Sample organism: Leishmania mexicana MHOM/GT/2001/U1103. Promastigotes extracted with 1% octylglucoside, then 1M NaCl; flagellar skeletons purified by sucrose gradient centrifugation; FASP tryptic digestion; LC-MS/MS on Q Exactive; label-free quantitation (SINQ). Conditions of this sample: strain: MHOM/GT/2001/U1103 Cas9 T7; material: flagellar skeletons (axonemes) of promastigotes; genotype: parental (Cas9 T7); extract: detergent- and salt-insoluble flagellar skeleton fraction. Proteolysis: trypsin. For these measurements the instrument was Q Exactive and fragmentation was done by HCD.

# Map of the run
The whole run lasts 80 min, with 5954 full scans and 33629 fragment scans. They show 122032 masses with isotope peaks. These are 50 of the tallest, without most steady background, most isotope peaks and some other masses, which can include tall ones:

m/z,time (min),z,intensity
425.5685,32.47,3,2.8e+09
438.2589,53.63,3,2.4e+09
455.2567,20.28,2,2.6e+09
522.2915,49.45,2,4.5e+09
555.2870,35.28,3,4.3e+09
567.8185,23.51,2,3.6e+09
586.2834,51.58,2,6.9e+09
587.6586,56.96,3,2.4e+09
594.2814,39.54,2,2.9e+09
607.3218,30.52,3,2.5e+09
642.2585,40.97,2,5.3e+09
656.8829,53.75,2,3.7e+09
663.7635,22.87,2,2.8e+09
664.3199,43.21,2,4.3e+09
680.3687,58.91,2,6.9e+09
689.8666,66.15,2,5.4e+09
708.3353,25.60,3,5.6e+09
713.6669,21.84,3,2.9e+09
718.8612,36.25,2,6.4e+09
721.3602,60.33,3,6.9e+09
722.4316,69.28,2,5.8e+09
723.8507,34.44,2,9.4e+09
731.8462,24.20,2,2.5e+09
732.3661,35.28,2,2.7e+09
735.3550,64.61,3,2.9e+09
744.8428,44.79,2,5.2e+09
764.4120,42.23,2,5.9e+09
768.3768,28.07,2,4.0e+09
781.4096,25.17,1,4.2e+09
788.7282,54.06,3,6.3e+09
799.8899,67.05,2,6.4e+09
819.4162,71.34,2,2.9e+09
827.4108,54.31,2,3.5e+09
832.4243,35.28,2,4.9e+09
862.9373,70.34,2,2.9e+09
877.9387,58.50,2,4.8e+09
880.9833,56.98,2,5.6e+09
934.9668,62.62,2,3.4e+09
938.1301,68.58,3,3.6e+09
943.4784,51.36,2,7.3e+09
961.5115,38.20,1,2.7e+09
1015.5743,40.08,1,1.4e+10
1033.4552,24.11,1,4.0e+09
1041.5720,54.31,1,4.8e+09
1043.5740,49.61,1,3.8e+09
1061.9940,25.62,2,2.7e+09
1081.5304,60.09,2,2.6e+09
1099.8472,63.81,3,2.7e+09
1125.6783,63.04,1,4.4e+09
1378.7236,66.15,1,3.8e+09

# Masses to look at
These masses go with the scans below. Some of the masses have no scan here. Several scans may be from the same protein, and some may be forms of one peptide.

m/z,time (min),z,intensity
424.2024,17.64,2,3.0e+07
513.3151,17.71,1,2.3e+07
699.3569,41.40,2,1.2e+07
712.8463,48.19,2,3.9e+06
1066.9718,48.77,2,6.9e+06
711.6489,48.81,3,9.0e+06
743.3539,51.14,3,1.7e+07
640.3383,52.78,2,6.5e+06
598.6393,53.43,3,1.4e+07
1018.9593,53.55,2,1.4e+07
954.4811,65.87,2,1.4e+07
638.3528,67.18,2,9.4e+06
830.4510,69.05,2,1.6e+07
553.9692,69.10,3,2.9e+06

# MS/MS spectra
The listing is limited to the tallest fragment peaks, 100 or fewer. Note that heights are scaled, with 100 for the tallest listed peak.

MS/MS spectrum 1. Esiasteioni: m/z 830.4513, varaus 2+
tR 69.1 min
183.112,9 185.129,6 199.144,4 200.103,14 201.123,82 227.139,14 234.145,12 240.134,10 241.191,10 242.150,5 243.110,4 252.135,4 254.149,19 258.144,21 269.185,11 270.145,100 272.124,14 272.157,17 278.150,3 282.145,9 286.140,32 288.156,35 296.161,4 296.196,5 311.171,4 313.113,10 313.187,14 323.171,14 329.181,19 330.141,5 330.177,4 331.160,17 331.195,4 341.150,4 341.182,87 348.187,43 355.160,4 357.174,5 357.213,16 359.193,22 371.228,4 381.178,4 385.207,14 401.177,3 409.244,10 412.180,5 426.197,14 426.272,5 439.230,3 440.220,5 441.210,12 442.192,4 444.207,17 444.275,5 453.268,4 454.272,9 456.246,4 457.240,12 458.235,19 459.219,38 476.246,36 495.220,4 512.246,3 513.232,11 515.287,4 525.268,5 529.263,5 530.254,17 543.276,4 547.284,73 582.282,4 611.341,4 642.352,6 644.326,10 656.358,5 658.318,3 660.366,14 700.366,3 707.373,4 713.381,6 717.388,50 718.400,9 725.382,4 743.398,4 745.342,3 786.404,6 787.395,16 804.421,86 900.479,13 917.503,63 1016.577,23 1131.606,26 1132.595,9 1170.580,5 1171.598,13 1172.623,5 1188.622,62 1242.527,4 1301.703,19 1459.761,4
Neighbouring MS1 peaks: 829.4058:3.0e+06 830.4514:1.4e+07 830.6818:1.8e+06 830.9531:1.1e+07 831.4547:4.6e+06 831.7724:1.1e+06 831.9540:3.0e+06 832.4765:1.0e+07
Match: SLSALGDVISGLAQNSK
Conf.: 99%
From: Kinesin-like protein (LMXM_19_0260, E9ARX7)
Fragment matches: b3-H2O 270.145; b4-H2O 341.182; y8 804.421; b2 201.123; y5 547.284; y9 917.503; y12 1188.622; y7 717.388; y3 348.187; y4-NH3 459.219; y4 476.246; b3 288.156; int. LGD 286.140; y11 1131.606; y10 1016.577; b4 359.193; int. ISG 258.144; y4-H2O 458.235; int. SALG 329.181; y13 1301.703; y5-NH3 530.254; y3-NH3 331.160; int. VISG 357.213; y8-NH3 787.395; int. AQ 200.103; y6 660.366; int. LAQ 313.187; int. LGDV 385.207; int. GDV 272.124; y9-NH3 900.479; y12-NH3 1171.598; y2 234.145; int. ISG-H2O 240.134; b7 644.326; b2-H2O 183.112; int. AL 185.129; y6-H2O 642.352; y8-H2O 786.404; int. ALGD 357.174; int. ALG 242.150; int. QNS 330.141; a4 331.195; int. QN 243.110; int. ISGL 371.228; y15 1459.761; b8 743.398; b8-H2O 725.382; y3-H2O 330.177; y7-NH3 700.366; int. AQNS 401.177

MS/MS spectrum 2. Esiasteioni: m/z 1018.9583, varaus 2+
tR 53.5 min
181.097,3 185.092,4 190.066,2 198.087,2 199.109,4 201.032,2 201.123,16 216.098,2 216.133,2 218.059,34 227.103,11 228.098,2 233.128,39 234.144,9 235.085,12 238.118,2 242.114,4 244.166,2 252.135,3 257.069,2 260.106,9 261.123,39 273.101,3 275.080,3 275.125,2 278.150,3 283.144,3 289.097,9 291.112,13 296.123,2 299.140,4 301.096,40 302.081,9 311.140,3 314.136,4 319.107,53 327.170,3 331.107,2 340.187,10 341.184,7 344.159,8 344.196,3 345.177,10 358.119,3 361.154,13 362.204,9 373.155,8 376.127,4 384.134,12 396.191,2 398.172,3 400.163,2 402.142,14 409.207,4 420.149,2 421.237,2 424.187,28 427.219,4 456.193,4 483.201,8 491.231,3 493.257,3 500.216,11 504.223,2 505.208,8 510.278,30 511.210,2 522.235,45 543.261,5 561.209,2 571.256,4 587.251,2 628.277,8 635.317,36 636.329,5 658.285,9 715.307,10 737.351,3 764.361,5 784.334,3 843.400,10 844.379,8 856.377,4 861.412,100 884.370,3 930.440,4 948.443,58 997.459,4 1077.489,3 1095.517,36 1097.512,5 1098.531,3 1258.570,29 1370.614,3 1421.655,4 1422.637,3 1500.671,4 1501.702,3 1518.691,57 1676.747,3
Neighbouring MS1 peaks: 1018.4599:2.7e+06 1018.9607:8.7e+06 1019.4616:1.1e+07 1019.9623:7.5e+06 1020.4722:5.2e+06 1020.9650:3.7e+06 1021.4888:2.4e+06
Match: none found

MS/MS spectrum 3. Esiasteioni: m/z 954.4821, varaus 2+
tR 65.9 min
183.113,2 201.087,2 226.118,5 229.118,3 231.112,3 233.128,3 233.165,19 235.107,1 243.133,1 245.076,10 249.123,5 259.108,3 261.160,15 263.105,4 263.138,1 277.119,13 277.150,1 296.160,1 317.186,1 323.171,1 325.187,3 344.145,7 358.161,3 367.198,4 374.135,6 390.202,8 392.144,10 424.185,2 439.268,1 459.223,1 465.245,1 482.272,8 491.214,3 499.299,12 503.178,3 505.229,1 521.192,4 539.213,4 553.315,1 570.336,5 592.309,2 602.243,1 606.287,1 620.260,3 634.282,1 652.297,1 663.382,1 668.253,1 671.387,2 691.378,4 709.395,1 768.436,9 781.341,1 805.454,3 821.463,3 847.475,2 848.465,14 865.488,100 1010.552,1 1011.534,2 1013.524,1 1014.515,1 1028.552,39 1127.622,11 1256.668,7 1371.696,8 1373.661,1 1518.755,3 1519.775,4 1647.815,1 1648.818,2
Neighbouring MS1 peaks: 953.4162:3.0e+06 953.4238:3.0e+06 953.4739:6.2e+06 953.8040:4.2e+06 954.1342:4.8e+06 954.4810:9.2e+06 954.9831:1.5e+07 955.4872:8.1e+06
Match: LFEFDEVYPPTAPQVR
Conf.: 99%
From: Kinesin-like protein (LMXM_19_0260, E9ARX7)
Fragment matches: y8 865.488; y9 1028.552; a2 233.165; b2 261.160; y8-NH3 848.465; int. FE 277.119; y4 499.299; y10 1127.622; int. EFD 392.144; int. DE 245.076; y7 768.436; y4-NH3 482.272; b3 390.202; y12 1371.696; int. DEV 344.145; y11 1256.668; int. EFD-H2O 374.135; int. PQ 226.118; int. FE-CO 249.123; y5 570.336; int. PPTA 367.198; int. FEFD 539.213; int. FD 263.105; int. EFDE 521.192; int. FDEV 491.214; int. FE-H2O 259.108; y13 1518.755; int. EV 229.118; int. PQV 325.187; y9-NH3 1011.534; int. FEF 424.185; int. PPTAPQ 592.309; y8-H2O 847.475; y6 671.387; b5 652.297; int. PPT 296.160; int. YPPT 459.223; int. VY 263.138; y9-H2O 1010.552; int. FD-CO 235.107; b5-H2O 634.282; b6 781.341; y14 1647.815; y5-NH3 553.315

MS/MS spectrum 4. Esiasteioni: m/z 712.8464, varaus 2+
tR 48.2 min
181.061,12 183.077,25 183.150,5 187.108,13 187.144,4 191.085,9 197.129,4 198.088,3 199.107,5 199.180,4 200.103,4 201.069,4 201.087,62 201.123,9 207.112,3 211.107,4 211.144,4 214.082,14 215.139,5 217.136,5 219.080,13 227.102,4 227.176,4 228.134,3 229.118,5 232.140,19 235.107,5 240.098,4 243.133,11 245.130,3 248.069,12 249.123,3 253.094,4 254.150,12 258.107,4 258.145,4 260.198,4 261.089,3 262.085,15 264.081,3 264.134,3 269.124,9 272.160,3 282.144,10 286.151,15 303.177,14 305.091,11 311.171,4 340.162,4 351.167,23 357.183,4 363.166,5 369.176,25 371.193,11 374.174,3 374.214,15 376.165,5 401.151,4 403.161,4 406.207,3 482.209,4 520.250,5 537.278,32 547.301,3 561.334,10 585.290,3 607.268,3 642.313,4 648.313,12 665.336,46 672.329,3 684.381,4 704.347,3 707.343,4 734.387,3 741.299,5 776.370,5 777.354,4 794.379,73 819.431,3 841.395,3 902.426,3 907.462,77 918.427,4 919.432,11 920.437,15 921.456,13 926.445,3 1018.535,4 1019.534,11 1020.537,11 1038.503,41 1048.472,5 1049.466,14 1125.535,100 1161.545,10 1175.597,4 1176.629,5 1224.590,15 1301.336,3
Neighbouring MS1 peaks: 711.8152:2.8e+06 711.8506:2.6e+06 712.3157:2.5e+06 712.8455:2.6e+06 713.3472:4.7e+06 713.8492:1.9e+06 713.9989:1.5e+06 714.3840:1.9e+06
Match: EAVSMLEQYAQR
Conf.: 99%
From: Kinesin-like protein (LMXM_19_0260, E9ARX7)
Fragment matches: y9 1125.535; y7 907.462; y6 794.379; b2 201.087; y5 665.336; y8 1038.503; y4 537.278; b4-H2O 369.176; b2-H2O 183.077; y3 374.214; y2-NH3 286.151; y2 303.177; int. SM 219.080; int. VS 187.108; int. LE 243.133; int. LEQ 371.193; b3-H2O 282.144; int. SM-CO 191.085; int. ML-CO 217.136; int. LE-CO 215.139; y6-H2O 776.370; y4-NH3 520.250; int. YA 235.107; int. QYA 363.166; y6-NH3 777.354; int. AQ 200.103; int. EQ-H2O 240.098; int. AVS 258.145; int. SM-H2O 201.069; int. EQ 258.107; a3 272.160; int. YA-CO 207.112; int. ML 245.130; int. MLE 374.174

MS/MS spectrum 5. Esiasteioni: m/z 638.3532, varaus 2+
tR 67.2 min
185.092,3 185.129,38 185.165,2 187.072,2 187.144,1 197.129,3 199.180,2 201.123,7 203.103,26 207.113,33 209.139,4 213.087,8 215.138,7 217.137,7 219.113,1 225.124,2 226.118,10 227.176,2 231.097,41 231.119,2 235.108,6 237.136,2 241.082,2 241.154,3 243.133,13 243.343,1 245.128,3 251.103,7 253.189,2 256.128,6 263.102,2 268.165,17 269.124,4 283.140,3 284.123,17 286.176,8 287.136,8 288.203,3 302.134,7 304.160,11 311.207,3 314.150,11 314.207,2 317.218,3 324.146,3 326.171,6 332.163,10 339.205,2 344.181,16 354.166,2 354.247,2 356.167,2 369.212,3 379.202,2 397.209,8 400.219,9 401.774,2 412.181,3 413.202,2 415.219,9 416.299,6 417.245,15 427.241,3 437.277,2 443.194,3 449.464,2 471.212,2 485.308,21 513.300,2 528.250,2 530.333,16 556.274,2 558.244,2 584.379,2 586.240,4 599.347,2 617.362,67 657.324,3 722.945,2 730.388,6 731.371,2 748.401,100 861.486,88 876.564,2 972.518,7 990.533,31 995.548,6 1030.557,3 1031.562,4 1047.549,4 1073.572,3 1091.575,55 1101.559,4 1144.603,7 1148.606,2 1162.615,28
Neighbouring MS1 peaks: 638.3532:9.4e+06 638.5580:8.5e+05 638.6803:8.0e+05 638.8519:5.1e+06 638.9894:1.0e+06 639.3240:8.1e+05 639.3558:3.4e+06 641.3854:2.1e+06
Match: IATELMSLIER
Conf.: 99%
From: Kinesin-like protein (LMXM_19_0260, E9ARX7)
Fragment matches: y6 748.401; y7 861.486; y5 617.362; y9 1091.575; int. TE 231.097; b2 185.129; y8 990.533; y10 1162.615; int. TE-CO 203.103; b3-H2O 268.165; int. ATE-H2O 284.123; y4 530.333; int. TEL 344.181; y3 417.245; int. EL 243.133; y2 304.160; int. LMS 332.163; y3-NH3 400.219; b4 415.219; b4-H2O 397.209; b3 286.176; y2-NH3 287.136; int. TE-H2O 213.087; y10-H2O 1144.603; int. SL 201.123; y8-H2O 972.518; int. ATE 302.134; int. EL-CO 215.138; y6-H2O 730.388; int. TEL-H2O 326.171; y9-H2O 1073.572; y4-NH3 513.300; int. LI-CO 199.180; y5-H2O 599.347; y6-NH3 731.371; int. SLI 314.207; int. EL-H2O 225.124; int. LI 227.176
Another precursor seems to contribute: SFDFWHVPQADVPAGLK [z=3] - b2 235.108; y3 317.218; y5 485.308; y6 584.379; y10 995.548

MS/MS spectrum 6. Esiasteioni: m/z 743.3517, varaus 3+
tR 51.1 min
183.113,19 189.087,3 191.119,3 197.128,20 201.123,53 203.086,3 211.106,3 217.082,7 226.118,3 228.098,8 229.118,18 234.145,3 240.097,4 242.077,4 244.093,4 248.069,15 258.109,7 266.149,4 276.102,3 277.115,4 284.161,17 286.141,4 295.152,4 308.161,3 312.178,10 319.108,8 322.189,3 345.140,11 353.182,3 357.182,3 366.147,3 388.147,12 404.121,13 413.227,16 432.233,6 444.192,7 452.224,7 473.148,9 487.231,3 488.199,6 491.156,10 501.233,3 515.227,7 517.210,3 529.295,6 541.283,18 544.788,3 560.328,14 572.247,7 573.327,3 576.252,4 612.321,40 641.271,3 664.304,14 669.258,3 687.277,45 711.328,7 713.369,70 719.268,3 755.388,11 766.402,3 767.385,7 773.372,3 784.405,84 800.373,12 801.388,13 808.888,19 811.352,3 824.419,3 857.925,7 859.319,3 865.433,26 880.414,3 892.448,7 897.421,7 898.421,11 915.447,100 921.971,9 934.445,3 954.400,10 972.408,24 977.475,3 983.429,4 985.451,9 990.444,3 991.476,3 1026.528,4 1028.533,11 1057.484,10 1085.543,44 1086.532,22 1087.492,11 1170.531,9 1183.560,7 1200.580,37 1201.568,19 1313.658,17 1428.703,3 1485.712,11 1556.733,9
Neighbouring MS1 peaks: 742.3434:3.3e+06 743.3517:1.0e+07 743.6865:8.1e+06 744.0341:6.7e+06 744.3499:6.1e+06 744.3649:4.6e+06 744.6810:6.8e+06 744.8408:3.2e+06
Match: EVPVSC[Carbamidomethyl]AGDIDGIMATAQTHR
Conf.: 99%
From: Kinesin-like protein (LMXM_19_0260, E9ARX7)
Fragment matches: y8 915.447; y7 784.405; y6 713.369; a2 201.123; y10 1085.543; y5 612.321; y11 1200.580; int. VP 197.128; y4 541.283; b2 229.118; y12 1313.658; int. PVS 284.161; y3 413.227; int. SC[Carbamidomethyl] 248.069; int. C[Carbamidomethyl]AGD 404.121; y8-NH3 898.421; y14 1485.712; y9 1028.533; y2 312.178; y15 1556.733; int. SC[Carbamidomethyl]A 319.108; y11-NH3 1183.560; int. PVSC[Carbamidomethyl]A 515.227; y7-NH3 767.385; int. PVSC[Carbamidomethyl]AG 572.247; int. PVSC[Carbamidomethyl] 444.192; int. PVS-H2O 266.149; int. AGD 244.093; int. GDI 286.141; y2-NH3 295.152; y13 1428.703; y7-H2O 766.402; b3-H2O 308.161; b2-H2O 211.106; int. MA 203.086; y19-H2O(2+) 991.476

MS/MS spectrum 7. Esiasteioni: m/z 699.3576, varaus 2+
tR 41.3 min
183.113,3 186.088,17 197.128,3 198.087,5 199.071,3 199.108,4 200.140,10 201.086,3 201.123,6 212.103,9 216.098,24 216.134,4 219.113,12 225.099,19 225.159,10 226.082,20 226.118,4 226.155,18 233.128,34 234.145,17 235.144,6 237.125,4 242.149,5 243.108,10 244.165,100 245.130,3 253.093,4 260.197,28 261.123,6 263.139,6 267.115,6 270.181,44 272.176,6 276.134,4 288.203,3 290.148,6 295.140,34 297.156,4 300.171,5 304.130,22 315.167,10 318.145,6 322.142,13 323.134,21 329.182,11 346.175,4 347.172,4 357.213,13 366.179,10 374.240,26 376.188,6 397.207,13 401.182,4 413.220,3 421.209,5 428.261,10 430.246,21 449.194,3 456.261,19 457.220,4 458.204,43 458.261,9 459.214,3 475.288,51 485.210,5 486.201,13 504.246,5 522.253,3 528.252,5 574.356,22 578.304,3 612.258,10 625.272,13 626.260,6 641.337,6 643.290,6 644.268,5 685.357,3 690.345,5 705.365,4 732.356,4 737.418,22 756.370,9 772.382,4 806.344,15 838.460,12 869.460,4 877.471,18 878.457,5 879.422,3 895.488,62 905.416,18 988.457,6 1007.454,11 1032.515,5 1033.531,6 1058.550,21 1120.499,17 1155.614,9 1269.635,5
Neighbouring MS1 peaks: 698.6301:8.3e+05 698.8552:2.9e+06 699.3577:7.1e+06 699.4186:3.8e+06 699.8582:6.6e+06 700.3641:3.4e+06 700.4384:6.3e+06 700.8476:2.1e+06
Match: QGGPYGTYVTNLK
Conf.: 99%
From: Kinesin-like protein (LMXM_19_0260, E9ARX7)
Fragment matches: y8 895.488; y4 475.288; int. PY-CO 233.128; y2 260.197; y3 374.240; int. TN 216.098; y6 737.418; int. YGT-H2O 304.130; y5 574.356; b4-NH3 323.134; y9 1058.550; b3-NH3 226.082; b3-H2O 225.099; b9-H2O 905.416; y8-H2O 877.471; b11-H2O 1120.499; b2 186.088; b8-H2O 806.344; int. YGT 322.142; y3-NH3 357.213; b5-NH3 486.201; y7 838.460; b10-NH3 1007.454; int. TNL 329.182; b3 243.108; int. VTN 315.167; y4-NH3 458.261; y10 1155.614; int. GGP 212.103; int. YV-CO 235.144; int. VT 201.123; int. PY 261.123; int. GPY 318.145; int. YV 263.139; b7-H2O 643.290; y8-NH3 878.457; prec-H2O(2+) 690.345; int. GTYV 421.209; b5-H2O 485.210; int. TN-H2O 198.087; y12 1269.635; b7-NH3 644.268; int. VTN-H2O 297.156; y10(2+) 578.304; int. VT-H2O 183.113
Another precursor seems to contribute: IDHKFDLMYSK [z=2] - y2 234.145; b3 366.179; y3 397.207; y4 528.252; b5 641.337; b6 756.370

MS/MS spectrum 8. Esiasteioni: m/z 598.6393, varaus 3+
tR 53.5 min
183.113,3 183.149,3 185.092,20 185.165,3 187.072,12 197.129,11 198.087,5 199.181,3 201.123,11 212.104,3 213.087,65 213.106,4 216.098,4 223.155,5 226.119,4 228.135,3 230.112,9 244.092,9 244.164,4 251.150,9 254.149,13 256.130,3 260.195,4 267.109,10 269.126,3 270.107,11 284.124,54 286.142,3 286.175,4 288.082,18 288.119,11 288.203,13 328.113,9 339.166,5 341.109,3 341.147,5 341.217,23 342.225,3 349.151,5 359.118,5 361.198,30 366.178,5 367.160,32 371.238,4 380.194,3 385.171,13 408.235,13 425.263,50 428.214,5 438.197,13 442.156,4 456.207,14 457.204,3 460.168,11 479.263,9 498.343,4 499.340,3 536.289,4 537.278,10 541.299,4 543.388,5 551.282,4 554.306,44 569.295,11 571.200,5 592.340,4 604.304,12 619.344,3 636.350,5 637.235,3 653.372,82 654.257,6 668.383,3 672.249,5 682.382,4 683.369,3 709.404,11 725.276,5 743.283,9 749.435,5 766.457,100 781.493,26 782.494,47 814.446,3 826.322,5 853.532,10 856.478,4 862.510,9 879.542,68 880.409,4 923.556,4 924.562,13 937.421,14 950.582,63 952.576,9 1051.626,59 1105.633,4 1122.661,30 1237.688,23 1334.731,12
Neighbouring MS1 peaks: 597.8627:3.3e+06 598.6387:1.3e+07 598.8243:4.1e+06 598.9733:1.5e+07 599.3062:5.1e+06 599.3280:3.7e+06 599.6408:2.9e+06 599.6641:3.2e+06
Match: TADGDPDATALLVEHIR
Conf.: 99%
From: Kinesin-like protein (LMXM_19_0260, E9ARX7)
Fragment matches: y6 766.457; y5 653.372; y7 879.542; int. DP 213.087; y8 950.582; y9 1051.626; int. PDA 284.124; y3 425.263; y4 554.306; y10 1122.661; y11 1237.688; int. DP-CO 185.092; int. DGD 288.082; int. PDATA 456.207; int. PDAT 385.171; y2 288.203; y3-NH3 408.235; y12 1334.731; int. AD 187.072; b5 460.168; b3 288.119; b3-H2O 270.107; int. PDATAL 569.295; y4-NH3 537.278; int. EH 267.109; int. LVEH 479.263; b8 743.283; int. HI 251.150; int. DPD 328.113; y7-NH3 862.510; int. ADG 244.092; int. VEH 366.178; int. HI-CO 223.155; b7 672.249; b8-H2O 725.276; y5-NH3 636.350; y6-NH3 749.435; b9-H2O 826.322; int. ADGD 359.118; int. TAL 286.175; b5-H2O 442.156; y10-NH3 1105.633; y4-H2O 536.289; y11(2+) 619.344; int. EHI 380.194

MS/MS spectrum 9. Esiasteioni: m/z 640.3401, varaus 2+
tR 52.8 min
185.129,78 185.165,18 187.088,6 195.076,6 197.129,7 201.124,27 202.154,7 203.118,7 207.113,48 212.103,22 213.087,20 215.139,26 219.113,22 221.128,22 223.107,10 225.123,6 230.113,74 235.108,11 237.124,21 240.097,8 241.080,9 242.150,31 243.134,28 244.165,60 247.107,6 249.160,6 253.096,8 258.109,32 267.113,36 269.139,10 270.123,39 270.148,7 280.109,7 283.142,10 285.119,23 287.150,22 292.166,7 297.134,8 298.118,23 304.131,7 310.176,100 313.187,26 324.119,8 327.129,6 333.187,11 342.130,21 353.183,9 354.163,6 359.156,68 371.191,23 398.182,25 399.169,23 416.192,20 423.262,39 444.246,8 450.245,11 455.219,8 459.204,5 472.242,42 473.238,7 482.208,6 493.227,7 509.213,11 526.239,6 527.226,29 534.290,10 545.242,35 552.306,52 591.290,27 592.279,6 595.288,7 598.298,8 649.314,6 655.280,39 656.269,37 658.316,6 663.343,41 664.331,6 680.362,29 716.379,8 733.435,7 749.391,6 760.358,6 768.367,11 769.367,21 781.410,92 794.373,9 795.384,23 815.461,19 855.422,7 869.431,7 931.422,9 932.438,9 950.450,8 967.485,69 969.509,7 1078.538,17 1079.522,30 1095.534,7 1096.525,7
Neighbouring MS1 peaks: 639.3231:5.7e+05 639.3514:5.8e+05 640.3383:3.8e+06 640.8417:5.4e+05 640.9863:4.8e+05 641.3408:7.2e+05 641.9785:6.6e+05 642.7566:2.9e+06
Match: ALQWTQELYK
Conf.: 99%
From: Kinesin-like protein (LMXM_19_0260, E9ARX7)
Fragment matches: y2 310.176; y6 781.410; b2 185.129; y7 967.485; int. TQE 359.156; y4 552.306; int. TQEL 472.242; y5-NH3 663.343; y3 423.262; y5 680.362; b3 313.187; int. QWT-H2O 398.182; int. QEL 371.191; int. QWT 416.192; y4-H2O 534.290; int. QEL-H2O 353.183; y2-H2O 292.166; y8 1095.534

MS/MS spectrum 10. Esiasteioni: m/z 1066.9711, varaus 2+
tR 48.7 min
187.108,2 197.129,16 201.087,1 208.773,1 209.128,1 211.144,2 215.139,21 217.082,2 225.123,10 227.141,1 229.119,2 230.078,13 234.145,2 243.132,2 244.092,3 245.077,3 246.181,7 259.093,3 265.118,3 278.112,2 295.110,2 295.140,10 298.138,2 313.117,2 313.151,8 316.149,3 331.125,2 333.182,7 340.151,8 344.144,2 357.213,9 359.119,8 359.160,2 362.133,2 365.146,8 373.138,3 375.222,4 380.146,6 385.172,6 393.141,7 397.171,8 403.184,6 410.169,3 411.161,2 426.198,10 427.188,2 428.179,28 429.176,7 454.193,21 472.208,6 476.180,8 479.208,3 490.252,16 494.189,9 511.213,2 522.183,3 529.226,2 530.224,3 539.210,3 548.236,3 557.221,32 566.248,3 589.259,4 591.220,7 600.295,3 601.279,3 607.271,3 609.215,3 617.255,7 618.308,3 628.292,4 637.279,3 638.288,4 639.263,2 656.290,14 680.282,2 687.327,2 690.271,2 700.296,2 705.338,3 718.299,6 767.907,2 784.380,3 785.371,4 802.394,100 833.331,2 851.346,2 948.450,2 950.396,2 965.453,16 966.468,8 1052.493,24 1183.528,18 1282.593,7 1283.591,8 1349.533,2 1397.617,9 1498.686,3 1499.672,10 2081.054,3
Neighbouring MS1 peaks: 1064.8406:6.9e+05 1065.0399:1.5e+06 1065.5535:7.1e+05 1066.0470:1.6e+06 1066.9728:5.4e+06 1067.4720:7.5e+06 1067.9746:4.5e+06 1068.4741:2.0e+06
Match: EIDGGYTDVMSYPSQDEVK
Conf.: 99%
From: Kinesin-like protein (LMXM_19_0260, E9ARX7)
Fragment matches: y7 802.394; int. PSQDE 557.221; int. PSQD 428.179; y9 1052.493; a2 215.139; b5-H2O 454.193; y10 1183.528; y8 965.453; y4 490.252; int. PSQDEV 656.290; int. DGG 230.078; int. PSQ-H2O 295.140; b2-H2O 225.123; y12 1397.617; y3-H2O 357.213; int. PSQ 313.151; b3-H2O 340.151; b4-H2O 397.171; y11+i 1283.591; int. DGGY 393.141; y11 1282.593; b6-H2O 617.255; y2 246.181; b7-H2O 718.299; int. YTD 380.146; b5 472.208; y7-NH3 785.371; y3 375.222; int. QD 244.092; y5-H2O 600.295; int. YT 265.118; y7-H2O 784.380; y6 705.338; int. TDV 316.149; y5-NH3 601.279; y13 1498.686; y5 618.308; int. DE 245.077; int. QDE 373.138; int. YTD-H2O 362.133; int. TD 217.082; b8 851.346; b8-H2O 833.331; b9 950.396; int. SQD 331.125; int. TDV-H2O 298.138; int. DEV 344.144; y6-H2O 687.327; int. GGY 278.112; b2 243.132; int. ID 229.119

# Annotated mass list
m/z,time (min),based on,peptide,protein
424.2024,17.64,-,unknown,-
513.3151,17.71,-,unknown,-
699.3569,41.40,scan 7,QGGPYGTYVTNLK,Kinesin-like protein (E9ARX7)
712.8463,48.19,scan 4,EAVSMLEQYAQR,Kinesin-like protein (E9ARX7)
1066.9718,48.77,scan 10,EIDGGYTDVMSYPSQDEVK,Kinesin-like protein (E9ARX7)
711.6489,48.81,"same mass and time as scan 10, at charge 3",EIDGGYTDVMSYPSQDEVK,Kinesin-like protein (E9ARX7)
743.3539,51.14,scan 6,EVPVSC[Carbamidomethyl]AGDIDGIMATAQTHR,Kinesin-like protein (E9ARX7)
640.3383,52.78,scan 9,ALQWTQELYK,Kinesin-like protein (E9ARX7)
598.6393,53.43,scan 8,TADGDPDATALLVEHIR,Kinesin-like protein (E9ARX7)
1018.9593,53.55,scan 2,unknown,-
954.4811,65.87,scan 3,LFEFDEVYPPTAPQVR,Kinesin-like protein (E9ARX7)
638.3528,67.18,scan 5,IATELMSLIER,Kinesin-like protein (E9ARX7)
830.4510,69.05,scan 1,SLSALGDVISGLAQNSK,Kinesin-like protein (E9ARX7)
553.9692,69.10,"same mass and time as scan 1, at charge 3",SLSALGDVISGLAQNSK,Kinesin-like protein (E9ARX7)

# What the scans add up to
- Scans 1, 3, 4, 5, 6, 7, 8, 9 and 10: 9 peptides of Kinesin-like protein (LMXM_19_0260, E9ARX7). These scans cover residues 35-51, 245-255, 365-376, 476-485, 518-536, 546-561, 659-692 and 759-775 of its 841 residues.